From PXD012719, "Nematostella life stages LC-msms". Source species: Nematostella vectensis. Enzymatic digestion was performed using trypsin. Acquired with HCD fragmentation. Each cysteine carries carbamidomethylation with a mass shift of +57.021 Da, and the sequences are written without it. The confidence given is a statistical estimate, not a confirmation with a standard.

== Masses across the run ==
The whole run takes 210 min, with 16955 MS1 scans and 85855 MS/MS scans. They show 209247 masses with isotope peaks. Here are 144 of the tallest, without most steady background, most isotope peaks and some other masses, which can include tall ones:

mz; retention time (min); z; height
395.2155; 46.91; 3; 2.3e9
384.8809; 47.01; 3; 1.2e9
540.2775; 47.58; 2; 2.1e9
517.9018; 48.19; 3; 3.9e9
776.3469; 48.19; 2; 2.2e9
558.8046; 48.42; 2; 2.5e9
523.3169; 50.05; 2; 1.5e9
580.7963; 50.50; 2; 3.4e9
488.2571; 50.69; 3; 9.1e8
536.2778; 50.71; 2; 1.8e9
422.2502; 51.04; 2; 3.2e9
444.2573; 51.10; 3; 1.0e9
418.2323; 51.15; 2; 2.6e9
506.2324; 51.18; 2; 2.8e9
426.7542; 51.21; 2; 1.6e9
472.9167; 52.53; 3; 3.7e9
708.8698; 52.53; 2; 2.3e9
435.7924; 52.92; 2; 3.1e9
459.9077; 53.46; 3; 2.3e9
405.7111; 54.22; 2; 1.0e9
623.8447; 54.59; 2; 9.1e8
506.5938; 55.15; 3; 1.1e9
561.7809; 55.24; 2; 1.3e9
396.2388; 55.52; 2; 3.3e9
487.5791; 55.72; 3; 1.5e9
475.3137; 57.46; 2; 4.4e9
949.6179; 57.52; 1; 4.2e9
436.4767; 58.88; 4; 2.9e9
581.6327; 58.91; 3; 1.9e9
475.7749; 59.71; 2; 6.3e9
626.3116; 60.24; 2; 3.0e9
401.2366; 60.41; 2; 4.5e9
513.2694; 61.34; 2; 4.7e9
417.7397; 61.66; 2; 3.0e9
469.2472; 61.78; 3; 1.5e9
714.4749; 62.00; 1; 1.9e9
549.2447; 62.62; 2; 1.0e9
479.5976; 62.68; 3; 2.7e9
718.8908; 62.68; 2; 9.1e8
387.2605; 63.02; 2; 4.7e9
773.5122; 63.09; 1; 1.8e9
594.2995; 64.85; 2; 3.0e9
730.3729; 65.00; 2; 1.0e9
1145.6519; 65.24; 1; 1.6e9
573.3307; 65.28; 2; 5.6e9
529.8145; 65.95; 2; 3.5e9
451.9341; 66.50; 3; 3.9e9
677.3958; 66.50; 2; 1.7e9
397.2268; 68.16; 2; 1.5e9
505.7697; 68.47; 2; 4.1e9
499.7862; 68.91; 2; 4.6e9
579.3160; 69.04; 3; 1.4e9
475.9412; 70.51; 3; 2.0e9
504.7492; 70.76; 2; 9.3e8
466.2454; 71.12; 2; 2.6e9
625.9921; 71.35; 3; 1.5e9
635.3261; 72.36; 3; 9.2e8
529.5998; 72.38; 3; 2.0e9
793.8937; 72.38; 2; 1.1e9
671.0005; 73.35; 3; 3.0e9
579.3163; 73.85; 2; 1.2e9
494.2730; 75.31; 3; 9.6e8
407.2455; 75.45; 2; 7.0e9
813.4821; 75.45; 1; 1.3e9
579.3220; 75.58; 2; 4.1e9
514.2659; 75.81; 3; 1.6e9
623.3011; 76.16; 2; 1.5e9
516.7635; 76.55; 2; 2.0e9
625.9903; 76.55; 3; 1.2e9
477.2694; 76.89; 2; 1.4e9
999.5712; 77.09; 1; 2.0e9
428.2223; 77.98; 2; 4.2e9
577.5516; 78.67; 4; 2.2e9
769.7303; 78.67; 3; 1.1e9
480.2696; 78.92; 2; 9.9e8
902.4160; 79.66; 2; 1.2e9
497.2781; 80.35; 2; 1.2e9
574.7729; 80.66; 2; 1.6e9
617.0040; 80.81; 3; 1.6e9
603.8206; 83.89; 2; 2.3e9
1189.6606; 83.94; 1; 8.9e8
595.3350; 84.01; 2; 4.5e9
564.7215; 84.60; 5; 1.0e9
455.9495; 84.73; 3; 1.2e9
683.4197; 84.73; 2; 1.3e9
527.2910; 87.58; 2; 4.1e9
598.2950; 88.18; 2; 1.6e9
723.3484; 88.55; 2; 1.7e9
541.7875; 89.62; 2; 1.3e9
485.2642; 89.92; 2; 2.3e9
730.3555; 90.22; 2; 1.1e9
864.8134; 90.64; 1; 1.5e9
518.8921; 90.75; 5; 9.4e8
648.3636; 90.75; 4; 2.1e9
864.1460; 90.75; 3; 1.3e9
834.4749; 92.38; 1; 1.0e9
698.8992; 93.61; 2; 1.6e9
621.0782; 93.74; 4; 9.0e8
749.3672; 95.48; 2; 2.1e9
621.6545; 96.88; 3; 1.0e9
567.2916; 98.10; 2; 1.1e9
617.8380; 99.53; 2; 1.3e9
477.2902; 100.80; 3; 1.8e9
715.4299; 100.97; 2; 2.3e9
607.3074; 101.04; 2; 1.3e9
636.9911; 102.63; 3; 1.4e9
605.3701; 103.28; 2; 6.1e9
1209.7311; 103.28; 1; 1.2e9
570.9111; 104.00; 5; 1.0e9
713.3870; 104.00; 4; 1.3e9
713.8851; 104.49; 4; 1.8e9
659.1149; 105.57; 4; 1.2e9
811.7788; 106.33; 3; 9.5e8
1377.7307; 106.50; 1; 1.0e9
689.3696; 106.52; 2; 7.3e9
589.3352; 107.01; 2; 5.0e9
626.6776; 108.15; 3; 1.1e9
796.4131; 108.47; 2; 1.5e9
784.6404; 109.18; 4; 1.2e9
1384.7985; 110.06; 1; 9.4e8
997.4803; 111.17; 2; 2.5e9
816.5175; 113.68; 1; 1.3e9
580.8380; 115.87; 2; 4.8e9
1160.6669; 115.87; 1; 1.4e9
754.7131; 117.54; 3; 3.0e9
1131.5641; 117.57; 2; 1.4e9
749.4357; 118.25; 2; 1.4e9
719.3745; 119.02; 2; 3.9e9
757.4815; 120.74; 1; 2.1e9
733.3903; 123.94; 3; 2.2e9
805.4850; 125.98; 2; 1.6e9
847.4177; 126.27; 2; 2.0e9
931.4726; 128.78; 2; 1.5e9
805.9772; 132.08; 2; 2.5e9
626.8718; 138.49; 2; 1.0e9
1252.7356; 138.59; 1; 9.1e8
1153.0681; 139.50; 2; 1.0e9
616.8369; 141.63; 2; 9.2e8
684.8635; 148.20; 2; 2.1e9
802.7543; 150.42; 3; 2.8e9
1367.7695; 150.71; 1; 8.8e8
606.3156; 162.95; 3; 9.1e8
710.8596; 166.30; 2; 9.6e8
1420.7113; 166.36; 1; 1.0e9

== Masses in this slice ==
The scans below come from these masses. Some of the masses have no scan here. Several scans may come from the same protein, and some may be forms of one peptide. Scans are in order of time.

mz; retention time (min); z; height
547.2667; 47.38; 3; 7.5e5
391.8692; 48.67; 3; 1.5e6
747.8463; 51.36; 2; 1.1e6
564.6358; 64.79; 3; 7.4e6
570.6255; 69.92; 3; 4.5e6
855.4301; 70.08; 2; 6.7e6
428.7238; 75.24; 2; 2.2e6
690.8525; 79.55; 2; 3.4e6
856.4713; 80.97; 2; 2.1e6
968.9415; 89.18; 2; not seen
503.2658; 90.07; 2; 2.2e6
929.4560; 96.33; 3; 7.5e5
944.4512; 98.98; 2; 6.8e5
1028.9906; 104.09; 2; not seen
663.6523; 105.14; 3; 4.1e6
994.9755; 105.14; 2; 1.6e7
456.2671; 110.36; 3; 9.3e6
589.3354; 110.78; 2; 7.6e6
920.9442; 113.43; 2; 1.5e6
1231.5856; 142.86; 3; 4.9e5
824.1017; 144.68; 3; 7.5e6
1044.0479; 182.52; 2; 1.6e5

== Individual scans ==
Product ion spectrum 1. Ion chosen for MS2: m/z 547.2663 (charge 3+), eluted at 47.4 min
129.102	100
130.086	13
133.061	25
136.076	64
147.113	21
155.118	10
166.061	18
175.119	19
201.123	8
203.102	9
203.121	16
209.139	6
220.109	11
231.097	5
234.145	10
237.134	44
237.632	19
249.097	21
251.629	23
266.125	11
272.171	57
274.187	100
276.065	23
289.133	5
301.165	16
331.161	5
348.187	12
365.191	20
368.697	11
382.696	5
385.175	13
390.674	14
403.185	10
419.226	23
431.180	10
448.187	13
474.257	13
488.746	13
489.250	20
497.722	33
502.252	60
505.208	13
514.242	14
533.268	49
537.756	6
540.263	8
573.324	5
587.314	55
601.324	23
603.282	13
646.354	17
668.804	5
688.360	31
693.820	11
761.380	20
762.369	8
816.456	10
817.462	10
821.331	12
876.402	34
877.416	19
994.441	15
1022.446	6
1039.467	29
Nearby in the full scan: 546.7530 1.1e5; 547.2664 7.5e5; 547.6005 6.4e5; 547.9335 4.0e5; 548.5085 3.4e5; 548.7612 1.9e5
Rank 1: VHQHVYDDINANSK
Probability: 99%
Could also be: -
Source protein: 28S ribosomal protein S22, mitochondrial (NEMVEDRAFT_v1g100982, A7S1L9)
Assigned peaks:
y1-H2O 129.102
y1-NH3 130.086
imm(Y) 136.076
y1 147.113
a2 209.139
y2 234.145
b2 237.134
b4^2 251.629
int(HQ) 266.125
b5^2 301.165
y3-NH3 331.161
y3 348.187
b3 365.191
b6^2 382.696
int(HQH) 403.185
y4 419.226
a4 474.257
b8^2 497.722
b4 502.252
y13^3 514.242
y5 533.268
a5 573.324
b5 601.324
y6 646.354
y12-NH3^2 693.820
y7 761.380
y8 876.402
b8 994.441
y9-NH3 1022.446
y9 1039.467

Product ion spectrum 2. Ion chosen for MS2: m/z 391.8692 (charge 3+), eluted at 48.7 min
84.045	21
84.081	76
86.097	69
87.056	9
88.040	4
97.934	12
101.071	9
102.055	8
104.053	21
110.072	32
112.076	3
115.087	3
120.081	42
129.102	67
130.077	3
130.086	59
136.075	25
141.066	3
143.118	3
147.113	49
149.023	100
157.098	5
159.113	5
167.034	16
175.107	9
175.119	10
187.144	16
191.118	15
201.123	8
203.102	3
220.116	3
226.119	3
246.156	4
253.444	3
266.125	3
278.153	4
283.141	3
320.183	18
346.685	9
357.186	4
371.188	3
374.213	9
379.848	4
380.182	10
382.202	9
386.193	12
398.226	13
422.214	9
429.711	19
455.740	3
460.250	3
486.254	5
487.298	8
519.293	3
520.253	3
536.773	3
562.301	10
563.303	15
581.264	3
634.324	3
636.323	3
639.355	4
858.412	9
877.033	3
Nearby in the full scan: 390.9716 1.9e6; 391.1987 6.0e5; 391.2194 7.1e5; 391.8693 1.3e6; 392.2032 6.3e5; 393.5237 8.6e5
Rank 1: TTISHDQLMK
Probability: 99%
Could also be: -
Source protein: carbonic anhydrase (NEMVEDRAFT_v1g90817, A7RRH8)
Assigned peaks:
imm(Q-NH3) 84.045
imm(K-NH3) 84.081
imm(L/I) 86.097
imm(D) 88.040
imm(Q) 101.071
imm(M) 104.053
imm(H) 110.072
y1-H2O 129.102
y1-NH3 130.086
y1 147.113
a2 175.107
b2 203.102
y2 278.153
y3-NH3 374.213
y6^2 386.193
y7^2 429.711
y8^2 486.254
y4 519.293
y9^2 536.773
y5 634.324
y7 858.412

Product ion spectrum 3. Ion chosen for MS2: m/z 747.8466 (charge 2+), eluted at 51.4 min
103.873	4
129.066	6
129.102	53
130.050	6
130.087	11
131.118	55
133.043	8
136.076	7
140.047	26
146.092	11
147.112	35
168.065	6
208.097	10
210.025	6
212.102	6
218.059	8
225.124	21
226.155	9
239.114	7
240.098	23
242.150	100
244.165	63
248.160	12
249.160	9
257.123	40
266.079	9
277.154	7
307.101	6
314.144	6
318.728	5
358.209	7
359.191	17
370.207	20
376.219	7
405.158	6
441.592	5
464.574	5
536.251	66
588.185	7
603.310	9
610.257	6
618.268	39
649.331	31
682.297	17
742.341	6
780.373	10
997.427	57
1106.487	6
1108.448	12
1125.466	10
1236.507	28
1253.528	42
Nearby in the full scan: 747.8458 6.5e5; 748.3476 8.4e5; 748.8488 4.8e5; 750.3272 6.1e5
Rank 1: IQQQGCMLCQTK
Probability: 99%
Could also be: -
Source protein: Protein XRP2 (NEMVEDRAFT_v1g171129, A7SJ71)
Assigned peaks:
y1-H2O 129.102
y1-NH3 130.087
imm(C(cam)) 133.043
y1 147.112
int(GC) 218.059
b2-NH3 225.124
b2 242.150
y2 248.160
int(QQ) 257.123
int(QQG) 314.144
y3-H2O 358.209
y3-NH3 359.191
b3 370.207
y3 376.219
y4 536.251
y10-H2O^2 618.268
y5 649.331
y11-H2O^2 682.297
y6 780.373
y8 997.427
y9-NH3 1108.448
y10-NH3 1236.507
y10 1253.528

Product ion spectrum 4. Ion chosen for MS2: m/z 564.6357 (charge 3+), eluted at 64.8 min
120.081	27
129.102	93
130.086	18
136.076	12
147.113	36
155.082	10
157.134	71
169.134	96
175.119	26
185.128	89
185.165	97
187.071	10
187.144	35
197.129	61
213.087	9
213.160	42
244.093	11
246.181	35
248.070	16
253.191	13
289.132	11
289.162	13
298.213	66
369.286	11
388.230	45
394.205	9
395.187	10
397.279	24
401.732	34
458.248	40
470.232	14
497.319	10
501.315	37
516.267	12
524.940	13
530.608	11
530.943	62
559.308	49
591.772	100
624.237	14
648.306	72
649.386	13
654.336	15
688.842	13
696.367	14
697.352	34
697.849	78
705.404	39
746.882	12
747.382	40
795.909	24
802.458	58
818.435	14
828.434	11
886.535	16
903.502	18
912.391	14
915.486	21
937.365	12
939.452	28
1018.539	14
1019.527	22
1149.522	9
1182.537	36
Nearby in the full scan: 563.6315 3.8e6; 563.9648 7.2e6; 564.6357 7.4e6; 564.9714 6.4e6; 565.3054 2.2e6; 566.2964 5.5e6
Rank 1: ALIVIGGEGGEHPSEVK
Probability: 99%
Could also be: -
Source protein: PITH domain-containing protein (NEMVEDRAFT_v1g172171, A7SMN4)
Assigned peaks:
y1-H2O 129.102
y1-NH3 130.086
y1 147.113
a2 157.134
b2 185.128
int(GGE) 244.093
y2 246.181
b3 298.213
a4 369.286
b4 397.279
y9^2 470.232
y5 559.308
y12^2 591.772
y14-H2O^2 688.842
y6 696.367
y14^2 697.849
y9 939.452
y12 1182.537
Apparently also in the isolation window: VPVSCKDTPGFIVNR (3+, m/z 563.63): y1 175.119, b2 197.129, y2 289.162, y3 388.230, y4 501.315, y6 705.404, y7 802.458, y8 903.502

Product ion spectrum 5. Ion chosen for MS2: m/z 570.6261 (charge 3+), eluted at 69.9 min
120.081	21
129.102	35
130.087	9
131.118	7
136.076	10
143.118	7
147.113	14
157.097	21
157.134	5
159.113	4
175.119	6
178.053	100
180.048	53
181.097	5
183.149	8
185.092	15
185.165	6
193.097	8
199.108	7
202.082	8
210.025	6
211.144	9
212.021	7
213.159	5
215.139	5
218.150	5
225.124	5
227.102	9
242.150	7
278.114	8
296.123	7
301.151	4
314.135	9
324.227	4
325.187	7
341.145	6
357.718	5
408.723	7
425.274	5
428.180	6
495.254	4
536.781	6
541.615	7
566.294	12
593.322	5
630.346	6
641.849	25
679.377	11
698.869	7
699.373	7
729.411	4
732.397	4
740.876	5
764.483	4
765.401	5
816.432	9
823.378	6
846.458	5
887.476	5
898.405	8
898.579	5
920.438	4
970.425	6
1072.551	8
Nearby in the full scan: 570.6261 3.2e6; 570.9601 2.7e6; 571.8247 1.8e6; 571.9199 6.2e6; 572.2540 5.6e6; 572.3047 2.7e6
Rank 1: SPENPLNAAHLAYNAK
Probability: 99%
Could also be: -
Source protein: Coiled-coil domain-containing protein (NEMVEDRAFT_v1g201358, A7RS85)
Assigned peaks:
y1-H2O 129.102
y1-NH3 130.087
imm(Y) 136.076
y1 147.113
a2 157.097
b2 185.092
y2 218.150
b3-H2O 296.123
b3 314.135
int(NPL) 325.187
int(PEN) 341.145
y7^2 408.723
b4 428.180
y4 495.254
y10^2 536.781
y15^3 541.615
y5 566.294
y11^2 593.322
y12^2 641.849
y6 679.377
y13^2 698.869
y13^2+i 699.373
y7 816.432
y8 887.476
y10 1072.551

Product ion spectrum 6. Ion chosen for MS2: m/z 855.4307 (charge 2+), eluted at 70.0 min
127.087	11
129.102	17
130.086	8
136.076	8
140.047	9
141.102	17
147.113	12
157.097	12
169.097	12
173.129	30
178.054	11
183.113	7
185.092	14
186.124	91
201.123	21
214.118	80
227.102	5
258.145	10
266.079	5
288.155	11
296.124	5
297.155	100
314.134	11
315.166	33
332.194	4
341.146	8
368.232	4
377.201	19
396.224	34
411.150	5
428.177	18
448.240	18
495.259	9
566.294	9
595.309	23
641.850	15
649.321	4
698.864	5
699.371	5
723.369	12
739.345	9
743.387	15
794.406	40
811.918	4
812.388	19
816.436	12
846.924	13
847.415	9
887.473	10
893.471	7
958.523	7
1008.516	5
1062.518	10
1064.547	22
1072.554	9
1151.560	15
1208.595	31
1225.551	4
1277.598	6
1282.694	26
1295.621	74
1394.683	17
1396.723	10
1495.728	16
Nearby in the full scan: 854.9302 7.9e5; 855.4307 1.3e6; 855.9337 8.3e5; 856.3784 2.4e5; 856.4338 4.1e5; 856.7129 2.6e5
Same neutral mass as scan 5, at another charge and at about the same time. The peaks in common include scan 5's y1, y4, y5, y7, y8, y10, y12^2 and y13^2.
Rank 1: SPENPLNAAHLAYNAK
Probability: 99%
Could also be: -
Source protein: Coiled-coil domain-containing protein (NEMVEDRAFT_v1g201358, A7RS85)
Assigned peaks:
y1-H2O 129.102
y1-NH3 130.086
imm(Y) 136.076
y1 147.113
a2 157.097
b2 185.092
y2-NH3 201.123
b3-H2O 296.124
b3 314.134
y3-NH3 315.166
y3 332.194
int(PEN) 341.146
int(PLNA) 396.224
b4-NH3 411.150
b4 428.177
y4 495.259
y5 566.294
y12^2 641.850
y13^2 698.864
y13^2+i 699.371
y15^2 811.918
y7 816.436
prec-NH3^2 846.924
y8 887.473
y10 1072.554
y12 1282.694
y13 1396.723
Apparently also in the isolation window: NVTVSGSGNVAQFATEK (2+, m/z 854.93): b2 214.118, y3 377.201, y4 448.240, y5 595.309, y6 723.369, y7 794.406, y8 893.471, y12 1208.595, y13 1295.621, y14 1394.683, y15 1495.728

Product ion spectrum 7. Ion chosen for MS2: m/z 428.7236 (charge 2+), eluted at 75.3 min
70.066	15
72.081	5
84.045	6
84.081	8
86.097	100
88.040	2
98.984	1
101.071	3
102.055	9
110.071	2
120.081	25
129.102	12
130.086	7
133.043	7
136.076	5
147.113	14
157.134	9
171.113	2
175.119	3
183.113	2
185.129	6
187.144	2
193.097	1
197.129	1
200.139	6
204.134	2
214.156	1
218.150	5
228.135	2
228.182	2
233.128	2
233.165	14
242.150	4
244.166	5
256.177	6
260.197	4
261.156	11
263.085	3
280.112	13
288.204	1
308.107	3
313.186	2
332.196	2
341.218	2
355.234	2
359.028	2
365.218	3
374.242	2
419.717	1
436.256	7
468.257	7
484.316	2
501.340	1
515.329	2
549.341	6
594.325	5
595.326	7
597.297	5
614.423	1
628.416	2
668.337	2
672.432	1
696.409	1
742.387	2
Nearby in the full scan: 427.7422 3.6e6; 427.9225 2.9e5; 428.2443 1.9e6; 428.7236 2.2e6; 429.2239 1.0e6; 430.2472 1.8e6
Rank 1: CFIAFAK
Probability: 99%
Could also be: -
Source protein: Uncharacterized protein (NEMVEDRAFT_v1g245535, A7SIT4)
Assigned peaks:
imm(K-NH3) 84.081
imm(L/I) 86.097
imm(F) 120.081
y1-H2O 129.102
y1-NH3 130.086
a1 133.043
y1 147.113
int(IA-CO) 157.134
int(IA) 185.129
y2-H2O 200.139
y2 218.150
a2 280.112
b2 308.107
int(FIA) 332.196
y3 365.218
prec-H2O^2 419.717
y4 436.256
y5 549.341
y6 696.409

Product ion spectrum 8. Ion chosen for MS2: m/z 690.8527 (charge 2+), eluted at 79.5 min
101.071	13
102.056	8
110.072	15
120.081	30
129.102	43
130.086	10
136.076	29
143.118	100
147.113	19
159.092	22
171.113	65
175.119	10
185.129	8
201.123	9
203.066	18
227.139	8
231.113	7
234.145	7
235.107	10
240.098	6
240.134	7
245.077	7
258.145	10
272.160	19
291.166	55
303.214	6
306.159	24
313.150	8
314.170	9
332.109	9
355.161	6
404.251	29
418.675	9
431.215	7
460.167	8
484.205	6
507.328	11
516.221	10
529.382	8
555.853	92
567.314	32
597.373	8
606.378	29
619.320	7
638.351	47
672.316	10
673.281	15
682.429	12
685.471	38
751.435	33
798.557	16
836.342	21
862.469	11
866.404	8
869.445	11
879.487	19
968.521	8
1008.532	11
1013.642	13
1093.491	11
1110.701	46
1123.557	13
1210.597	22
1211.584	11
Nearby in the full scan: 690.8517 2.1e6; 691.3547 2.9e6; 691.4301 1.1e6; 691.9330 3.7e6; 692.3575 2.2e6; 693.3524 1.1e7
Rank 1: GLSDEQLAYIGSK
Probability: 99%
Could also be: -
Source protein: Signal transducer and activator of transcription (NEMVEDRAFT_v1g241935, A7S084)
Assigned peaks:
imm(Q) 101.071
imm(E) 102.056
y1-H2O 129.102
y1-NH3 130.086
imm(Y) 136.076
a2 143.118
y1 147.113
b2 171.113
int(LA) 185.129
int(LS) 201.123
int(SD) 203.066
y2 234.145
int(AY) 235.107
b3-H2O 240.134
int(DE) 245.077
b3 258.145
y3 291.166
int(SDE) 332.109
b4-H2O 355.161
y4 404.251
int(SDEQ) 460.167
b5-H2O 484.205
y5 567.314
y6 638.351
y7 751.435
y8-NH3 862.469
y8 879.487
y9 1008.532
y10 1123.557
y11 1210.597

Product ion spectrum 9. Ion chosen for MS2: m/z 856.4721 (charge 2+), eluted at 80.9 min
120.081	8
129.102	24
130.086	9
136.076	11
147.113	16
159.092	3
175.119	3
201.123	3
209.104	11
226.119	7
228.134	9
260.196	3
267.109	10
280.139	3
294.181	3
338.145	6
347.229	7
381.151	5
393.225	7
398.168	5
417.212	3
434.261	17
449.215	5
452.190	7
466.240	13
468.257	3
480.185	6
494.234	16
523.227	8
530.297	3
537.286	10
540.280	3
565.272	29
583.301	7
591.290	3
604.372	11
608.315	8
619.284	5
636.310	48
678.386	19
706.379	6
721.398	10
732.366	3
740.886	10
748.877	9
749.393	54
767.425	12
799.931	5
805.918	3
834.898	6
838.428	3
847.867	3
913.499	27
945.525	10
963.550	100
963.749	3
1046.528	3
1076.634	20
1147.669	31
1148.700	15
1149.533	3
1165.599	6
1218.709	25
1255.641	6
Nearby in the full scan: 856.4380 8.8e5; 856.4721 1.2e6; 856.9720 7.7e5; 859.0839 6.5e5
Rank 1: INEHAAIPVYGISSLK
Probability: 99%
Could also be: -
Source protein: Uncharacterized protein (NEMVEDRAFT_v1g242083, A7S0Z5)
Assigned peaks:
y1-H2O 129.102
y1-NH3 130.086
imm(Y) 136.076
y1 147.113
int(IS) 201.123
int(HA) 209.104
b2 228.134
y2 260.196
int(EH) 267.109
int(HAA) 280.139
int(EHA) 338.145
y3 347.229
int(NEH) 381.151
int(HAAI) 393.225
int(PVYG) 417.212
y4 434.261
int(NEHA) 452.190
a4 466.240
b4 494.234
int(PVYGI) 530.297
b5 565.272
b11^2 583.301
a6 608.315
b6-NH3 619.284
b6 636.310
y13^2 678.386
a7 721.398
b7-NH3 732.366
b7 749.393
y7 767.425
y15^2 799.931
y9 963.550
y10 1076.634
y11 1147.669
b11 1165.599
y12 1218.709

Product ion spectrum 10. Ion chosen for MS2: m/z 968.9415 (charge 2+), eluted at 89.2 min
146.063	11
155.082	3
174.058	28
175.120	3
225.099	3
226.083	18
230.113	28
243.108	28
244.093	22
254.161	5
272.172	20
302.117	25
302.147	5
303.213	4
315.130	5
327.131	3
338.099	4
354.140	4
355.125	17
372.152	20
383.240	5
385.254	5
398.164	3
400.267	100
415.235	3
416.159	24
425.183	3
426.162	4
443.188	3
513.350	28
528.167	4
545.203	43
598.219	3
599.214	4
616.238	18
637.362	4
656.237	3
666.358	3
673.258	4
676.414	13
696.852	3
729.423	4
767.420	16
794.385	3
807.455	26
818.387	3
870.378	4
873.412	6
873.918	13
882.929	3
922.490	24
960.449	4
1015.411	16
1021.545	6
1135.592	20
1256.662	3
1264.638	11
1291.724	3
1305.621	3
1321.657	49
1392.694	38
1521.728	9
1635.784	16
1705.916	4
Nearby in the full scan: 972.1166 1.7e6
Rank 1: (+42.01)-MQNEAGENVDMYIPRK
Probability: 90%
Could also be: -
Source protein: 40S ribosomal protein S21 (NEMVEDRAFT_v1g109201, A7S8Q0)
Assigned peaks:
a1 146.063
b1 174.058
int(NE-H2O) 226.083
int(QN) 243.108
int(NE) 244.093
int(PR) 254.161
b2 302.117
y2 303.213
int(NEA) 315.130
int(QNE-H2O) 354.140
int(QNE) 372.152
y3-NH3 383.240
y3 400.267
b3 416.159
int(QNEA) 443.188
y4 513.350
b4 545.203
b5-NH3 599.214
b5 616.238
b6-NH3 656.237
b6 673.258
y5 676.414
y12^2 696.852
y6 807.455
y14^2 818.387
y15-H2O^2 873.412
y15-NH3^2 873.918
y7 922.490
b9 1015.411
y8 1021.545
y9 1135.592
y10 1264.638
y11 1321.657
y12 1392.694
y13 1521.728
y14 1635.784

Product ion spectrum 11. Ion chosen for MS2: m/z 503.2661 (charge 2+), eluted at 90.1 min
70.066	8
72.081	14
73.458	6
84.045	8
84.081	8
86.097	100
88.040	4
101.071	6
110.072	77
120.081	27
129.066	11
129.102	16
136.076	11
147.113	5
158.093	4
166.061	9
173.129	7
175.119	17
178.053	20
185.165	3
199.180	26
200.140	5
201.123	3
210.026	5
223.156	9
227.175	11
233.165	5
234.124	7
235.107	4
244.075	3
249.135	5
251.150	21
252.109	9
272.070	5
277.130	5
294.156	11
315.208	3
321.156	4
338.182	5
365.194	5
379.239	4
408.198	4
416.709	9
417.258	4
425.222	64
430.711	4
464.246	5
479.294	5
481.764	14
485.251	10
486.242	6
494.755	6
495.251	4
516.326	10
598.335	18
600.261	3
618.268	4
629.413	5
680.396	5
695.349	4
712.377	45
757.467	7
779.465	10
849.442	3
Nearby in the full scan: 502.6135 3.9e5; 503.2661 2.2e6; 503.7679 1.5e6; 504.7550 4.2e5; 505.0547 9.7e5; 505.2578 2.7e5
Rank 1: (+43.01)-LHNLFYR
Probability: 85%
Could also be: something unlisted [15%]
Source protein: Rho GDP-dissociation inhibitor 3 (NEMVEDRAFT_v1g170702, A7SHH6)
Assigned peaks:
imm(L/I) 86.097
imm(H) 110.072
imm(F) 120.081
a1 129.102
imm(Y) 136.076
y1-NH3 158.093
y1 175.119
int(HN) 252.109
b2 294.156
y2-NH3 321.156
y2 338.182
int(HNL) 365.194
b3 408.198
y6-NH3^2 416.709
y6^2 425.222
y3 485.251
prec-NH3^2 494.755
y4 598.335
y5-NH3 695.349
y5 712.377
y6 849.442

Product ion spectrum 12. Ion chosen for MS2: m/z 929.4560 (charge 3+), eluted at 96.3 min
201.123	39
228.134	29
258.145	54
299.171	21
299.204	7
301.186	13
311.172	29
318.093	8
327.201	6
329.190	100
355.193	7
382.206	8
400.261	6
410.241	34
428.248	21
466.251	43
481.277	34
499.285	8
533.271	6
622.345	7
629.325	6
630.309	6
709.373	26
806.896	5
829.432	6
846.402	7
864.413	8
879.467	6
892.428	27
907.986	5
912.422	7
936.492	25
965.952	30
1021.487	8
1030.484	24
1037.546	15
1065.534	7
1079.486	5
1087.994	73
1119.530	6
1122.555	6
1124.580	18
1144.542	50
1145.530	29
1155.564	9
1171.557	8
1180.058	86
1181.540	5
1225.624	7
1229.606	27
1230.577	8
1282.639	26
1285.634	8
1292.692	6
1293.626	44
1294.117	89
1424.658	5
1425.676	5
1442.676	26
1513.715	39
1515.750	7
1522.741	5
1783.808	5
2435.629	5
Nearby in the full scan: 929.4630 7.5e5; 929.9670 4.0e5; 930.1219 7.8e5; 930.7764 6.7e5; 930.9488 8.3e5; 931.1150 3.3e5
Rank 1: TVGAVAIDEFGNVACGTSTGGISGVHPGR
Probability: 99%
Could also be: -
Source protein: Isoaspartyl peptidase/L-asparaginase (NEMVEDRAFT_v1g114584, A7SDS7)
Assigned peaks:
b2 201.123
int(VGA) 228.134
b3 258.145
int(GAVA) 299.171
b4-H2O 311.172
int(VGAV) 327.201
y3 329.190
y7^2 355.193
b5-H2O 410.241
b5 428.248
y4 466.251
b6-H2O 481.277
b6 499.285
y6 622.345
y7 709.373
y17^2 806.896
y9 879.467
y19^2 892.428
y10 936.492
y20^2 965.952
y21-H2O^2 1021.487
y21^2 1030.484
y11 1037.546
y22-NH3^2 1079.486
y22^2 1087.994
y12 1124.580
y23^2 1144.542
y24-NH3^2 1171.557
y24^2 1180.058
y13 1225.624
y14 1282.639
y27^2 1293.626
y27^2+i 1294.117
y15-H2O 1424.658
y15 1442.676
y16 1513.715

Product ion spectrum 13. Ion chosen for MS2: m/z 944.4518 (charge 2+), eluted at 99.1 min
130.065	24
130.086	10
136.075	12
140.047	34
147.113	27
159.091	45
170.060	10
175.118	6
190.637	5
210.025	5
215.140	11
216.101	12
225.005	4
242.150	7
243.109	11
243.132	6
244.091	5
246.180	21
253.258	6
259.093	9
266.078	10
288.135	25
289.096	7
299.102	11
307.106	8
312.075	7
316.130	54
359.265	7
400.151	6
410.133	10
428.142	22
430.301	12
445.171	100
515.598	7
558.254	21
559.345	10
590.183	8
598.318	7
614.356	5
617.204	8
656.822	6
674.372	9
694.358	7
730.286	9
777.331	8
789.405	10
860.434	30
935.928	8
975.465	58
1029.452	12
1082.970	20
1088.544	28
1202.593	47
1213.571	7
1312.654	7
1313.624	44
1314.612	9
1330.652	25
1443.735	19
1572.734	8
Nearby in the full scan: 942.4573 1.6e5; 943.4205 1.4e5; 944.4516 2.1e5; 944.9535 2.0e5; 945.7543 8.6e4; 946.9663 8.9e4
Rank 1: WEEIQNLDADDEALVK
Probability: 99%
Could also be: -
Source protein: Rho GDP-dissociation inhibitor 3 (NEMVEDRAFT_v1g170702, A7SHH6)
Assigned peaks:
y1-NH3 130.086
y1 147.113
imm(W) 159.091
int(EI-CO) 215.140
int(IQ) 242.150
int(QN) 243.109
int(EI) 243.132
y2 246.180
int(EE) 259.093
a2 288.135
b2 316.130
y3 359.265
y4 430.301
b3 445.171
b4 558.254
y5 559.345
y12-H2O^2 656.822
y6 674.372
y7 789.405
y8 860.434
prec-NH3^2 935.928
y9 975.465
y10 1088.544
y11 1202.593
y12-H2O 1312.654
y12-NH3 1313.624
y12 1330.652
y13 1443.735

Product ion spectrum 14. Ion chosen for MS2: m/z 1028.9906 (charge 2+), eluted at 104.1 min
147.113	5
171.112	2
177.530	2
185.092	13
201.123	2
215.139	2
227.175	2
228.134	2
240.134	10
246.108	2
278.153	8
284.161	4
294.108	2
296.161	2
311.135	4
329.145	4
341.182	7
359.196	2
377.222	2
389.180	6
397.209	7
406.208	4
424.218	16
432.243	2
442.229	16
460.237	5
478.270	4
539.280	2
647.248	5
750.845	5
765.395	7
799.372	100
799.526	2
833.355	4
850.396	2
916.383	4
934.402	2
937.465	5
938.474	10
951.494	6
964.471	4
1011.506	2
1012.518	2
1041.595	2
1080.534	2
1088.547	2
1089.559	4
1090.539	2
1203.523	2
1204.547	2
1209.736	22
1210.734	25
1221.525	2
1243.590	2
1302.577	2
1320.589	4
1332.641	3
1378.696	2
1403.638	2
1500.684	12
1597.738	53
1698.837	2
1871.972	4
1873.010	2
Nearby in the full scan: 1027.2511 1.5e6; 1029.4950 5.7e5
Rank 1: GSLTTPPCYESVTWTVMK
Probability: 99%
Could also be: -
Source protein: carbonic anhydrase (NEMVEDRAFT_v1g90817, A7RRH8)
Assigned peaks:
y1 147.113
int(SL) 201.123
int(LT) 215.139
b3-H2O 240.134
y2 278.153
int(TPP) 296.161
b4-H2O 341.182
b4 359.196
y3 377.222
int(TWT) 389.180
int(TTPP) 397.209
a5 432.243
b5-H2O 442.229
b5 460.237
y4 478.270
b6-H2O 539.280
int(PPCYE) 647.248
y12^2 750.845
y6 765.395
y13^2 799.372
y8 951.494
y9 1080.534
y10 1243.590
y11 1403.638
y12 1500.684
y13 1597.738

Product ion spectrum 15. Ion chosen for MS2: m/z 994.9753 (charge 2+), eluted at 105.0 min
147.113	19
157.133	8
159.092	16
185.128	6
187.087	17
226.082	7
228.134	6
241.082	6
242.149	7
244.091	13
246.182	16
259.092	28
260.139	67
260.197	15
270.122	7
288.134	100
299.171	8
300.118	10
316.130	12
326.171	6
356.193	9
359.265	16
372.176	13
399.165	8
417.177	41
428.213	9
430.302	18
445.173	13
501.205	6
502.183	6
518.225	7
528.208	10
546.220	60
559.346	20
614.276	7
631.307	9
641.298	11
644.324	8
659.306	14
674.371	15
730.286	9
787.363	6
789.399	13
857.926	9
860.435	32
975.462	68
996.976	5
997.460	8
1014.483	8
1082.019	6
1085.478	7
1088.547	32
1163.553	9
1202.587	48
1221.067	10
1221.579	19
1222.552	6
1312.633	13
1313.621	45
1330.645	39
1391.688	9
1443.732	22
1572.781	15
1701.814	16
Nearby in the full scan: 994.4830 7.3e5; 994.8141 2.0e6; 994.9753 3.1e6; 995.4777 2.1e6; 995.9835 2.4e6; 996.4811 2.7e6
Compared with scan 13, this peptide measures about 101.05 Da heavier. Recurring here: that scan's y6, y7, y8, y9, y10, y11, y12 and y13. Moved by the same mass: scan 13's b2 to 417.177 (b3 here), b3 to 546.220 (b4 here), b4 to 659.306 (b5 here).
Rank 1: TWEEIQNLDADDEALVK
Probability: 99%
Could also be: -
Source protein: Rho GDP-dissociation inhibitor 3 (NEMVEDRAFT_v1g170702, A7SHH6)
Assigned peaks:
y1 147.113
int(AL-CO) 157.133
imm(W) 159.092
int(AL) 185.128
int(NL) 228.134
int(EE-H2O) 241.082
int(IQ) 242.149
y2 246.182
int(EE) 259.092
a2 260.139
b2-H2O 270.122
b2 288.134
int(WE) 316.130
int(IQN) 356.193
y3 359.265
int(EEI) 372.176
b3-H2O 399.165
b3 417.177
y4 430.302
int(WEE) 445.173
a4 518.225
b4-H2O 528.208
b4 546.220
y5 559.346
a5 631.307
b5-H2O 641.298
b5 659.306
y6 674.371
b6 787.363
y7 789.399
y8 860.435
y9 975.462
b8-NH3 997.460
b8 1014.483
y10 1088.547
y11 1202.587
y12-H2O 1312.633
y12-NH3 1313.621
y12 1330.645
y13 1443.732
y14 1572.781
y15 1701.814

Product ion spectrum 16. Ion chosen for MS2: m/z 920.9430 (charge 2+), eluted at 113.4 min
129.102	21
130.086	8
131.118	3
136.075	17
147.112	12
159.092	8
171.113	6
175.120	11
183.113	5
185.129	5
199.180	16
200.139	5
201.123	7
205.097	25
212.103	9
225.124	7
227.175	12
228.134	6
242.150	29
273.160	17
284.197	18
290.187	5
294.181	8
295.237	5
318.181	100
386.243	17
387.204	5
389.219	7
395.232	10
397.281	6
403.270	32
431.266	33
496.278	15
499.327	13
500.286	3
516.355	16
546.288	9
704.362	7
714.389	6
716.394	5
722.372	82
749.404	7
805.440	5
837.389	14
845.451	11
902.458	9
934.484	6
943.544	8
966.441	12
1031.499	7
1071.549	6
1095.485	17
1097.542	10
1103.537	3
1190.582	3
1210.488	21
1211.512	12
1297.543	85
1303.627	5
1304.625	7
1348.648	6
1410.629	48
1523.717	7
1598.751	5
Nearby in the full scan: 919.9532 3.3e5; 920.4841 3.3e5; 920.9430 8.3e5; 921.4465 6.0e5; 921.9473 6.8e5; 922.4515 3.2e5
Rank 1: FGLLLSDEEDPETTFK
Probability: 99%
Could also be: -
Source protein: Hyaluronan/mRNA-binding protein domain-containing protein (NEMVEDRAFT_v1g240667, A7RTY8)
Assigned peaks:
y1-H2O 129.102
y1-NH3 130.086
y1 147.112
int(GL) 171.113
int(LS-H2O) 183.113
int(LL-CO) 199.180
int(LS) 201.123
b2 205.097
int(LL) 227.175
int(GLL) 284.197
a3 290.187
y2 294.181
b3 318.181
y3 395.232
int(GLLL) 397.281
a4 403.270
b4 431.266
y4 496.278
y6-H2O 704.362
y6 722.372
y8 966.441
y9 1095.485
y11 1297.543
y12 1410.629
y13 1523.717

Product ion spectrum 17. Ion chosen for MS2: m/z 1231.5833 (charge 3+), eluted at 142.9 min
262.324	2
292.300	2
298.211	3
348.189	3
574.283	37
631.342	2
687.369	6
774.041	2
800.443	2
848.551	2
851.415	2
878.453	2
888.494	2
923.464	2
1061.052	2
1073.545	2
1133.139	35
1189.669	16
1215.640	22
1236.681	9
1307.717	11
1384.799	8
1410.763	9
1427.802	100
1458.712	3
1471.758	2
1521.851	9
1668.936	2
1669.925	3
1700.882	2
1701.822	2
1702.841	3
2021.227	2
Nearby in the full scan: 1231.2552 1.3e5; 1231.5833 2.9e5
Rank 1: ASLSVYNNNWSNIYDFTPAAGETTWSLLPENSK selected as M+3
Probability: 15%
Could also be: ASLSVYNNNWSN(+0.98)IYDFTPAAGETTWSLLPENSK selected as M+2 [10%]; ASLSVYNN(+0.98)NWSNIYDFTPAAGETTWSLLPENSK selected as M+2 [10%]; ASLSVYN(+0.98)NNWSNIYDFTPAAGETTWSLLPENSK selected as M+2 [10%]; something unlisted [55%]
Source protein: Protein XRP2 (NEMVEDRAFT_v1g171129, A7SJ71), if the peptide is right
Assigned peaks under the best match:
y3 348.189
y5 574.283
y6 687.369
y7 800.443
y9 1073.545
y16 1700.882

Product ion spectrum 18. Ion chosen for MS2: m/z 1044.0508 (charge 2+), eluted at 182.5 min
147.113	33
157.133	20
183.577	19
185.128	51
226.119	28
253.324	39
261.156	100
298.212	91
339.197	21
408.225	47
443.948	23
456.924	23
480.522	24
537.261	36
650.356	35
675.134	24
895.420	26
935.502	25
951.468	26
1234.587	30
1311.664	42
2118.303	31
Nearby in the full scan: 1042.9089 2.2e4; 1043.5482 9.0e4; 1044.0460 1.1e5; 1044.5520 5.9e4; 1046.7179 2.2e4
Rank 1: unidentified

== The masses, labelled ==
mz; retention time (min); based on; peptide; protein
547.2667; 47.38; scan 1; VHQHVYDDINANSK; 28S ribosomal protein S22, mitochondrial (A7S1L9)
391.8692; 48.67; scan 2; TTISHDQLMK; carbonic anhydrase (A7RRH8)
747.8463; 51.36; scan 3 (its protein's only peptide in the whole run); IQQQGCMLCQTK; Protein XRP2 (A7SJ71) (rests on one peptide)
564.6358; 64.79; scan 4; ALIVIGGEGGEHPSEVK; PITH domain-containing protein (A7SMN4)
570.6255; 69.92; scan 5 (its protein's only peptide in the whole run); SPENPLNAAHLAYNAK; Coiled-coil domain-containing protein (A7RS85) (rests on one peptide)
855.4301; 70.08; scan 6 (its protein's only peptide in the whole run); SPENPLNAAHLAYNAK; Coiled-coil domain-containing protein (A7RS85) (rests on one peptide)
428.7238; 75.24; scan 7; CFIAFAK; Uncharacterized protein (A7SIT4)
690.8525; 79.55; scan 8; GLSDEQLAYIGSK; Signal transducer and activator of transcription (A7S084)
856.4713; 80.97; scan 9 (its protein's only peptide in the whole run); INEHAAIPVYGISSLK; Uncharacterized protein (A7S0Z5) (rests on one peptide)
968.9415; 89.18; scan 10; (+42.01)-MQNEAGENVDMYIPRK; 40S ribosomal protein S21 (A7S8Q0)
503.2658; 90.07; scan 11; (+43.01)-LHNLFYR; Rho GDP-dissociation inhibitor 3 (A7SHH6)
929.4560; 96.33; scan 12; TVGAVAIDEFGNVACGTSTGGISGVHPGR; Isoaspartyl peptidase/L-asparaginase (A7SDS7)
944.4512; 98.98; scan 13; WEEIQNLDADDEALVK; Rho GDP-dissociation inhibitor 3 (A7SHH6)
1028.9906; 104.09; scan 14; GSLTTPPCYESVTWTVMK; carbonic anhydrase (A7RRH8)
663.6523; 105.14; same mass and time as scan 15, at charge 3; TWEEIQNLDADDEALVK; Rho GDP-dissociation inhibitor 3 (A7SHH6)
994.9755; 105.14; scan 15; TWEEIQNLDADDEALVK; Rho GDP-dissociation inhibitor 3 (A7SHH6)
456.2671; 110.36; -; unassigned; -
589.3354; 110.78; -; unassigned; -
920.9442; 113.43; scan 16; FGLLLSDEEDPETTFK; Hyaluronan/mRNA-binding protein domain-containing protein (A7RTY8)
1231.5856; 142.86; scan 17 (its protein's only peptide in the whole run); ASLSVYNNNWSNIYDFTPAAGETTWSLLPENSK selected as M+3 (only a guess); Protein XRP2 (A7SJ71), if the peptide is right (rests on one peptide)
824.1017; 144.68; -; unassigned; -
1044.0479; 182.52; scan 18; unassigned; -

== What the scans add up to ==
- Scans 2 and 14: 2 peptides of carbonic anhydrase (NEMVEDRAFT_v1g90817, A7RRH8). These scans cover residues 188-205 and 208-217 of its 250 residues.
- Scans 11, 13 and 15: 3 peptides of Rho GDP-dissociation inhibitor 3 (NEMVEDRAFT_v1g170702, A7SHH6). These scans cover residues 29-45 and 129-135 of its 204 residues.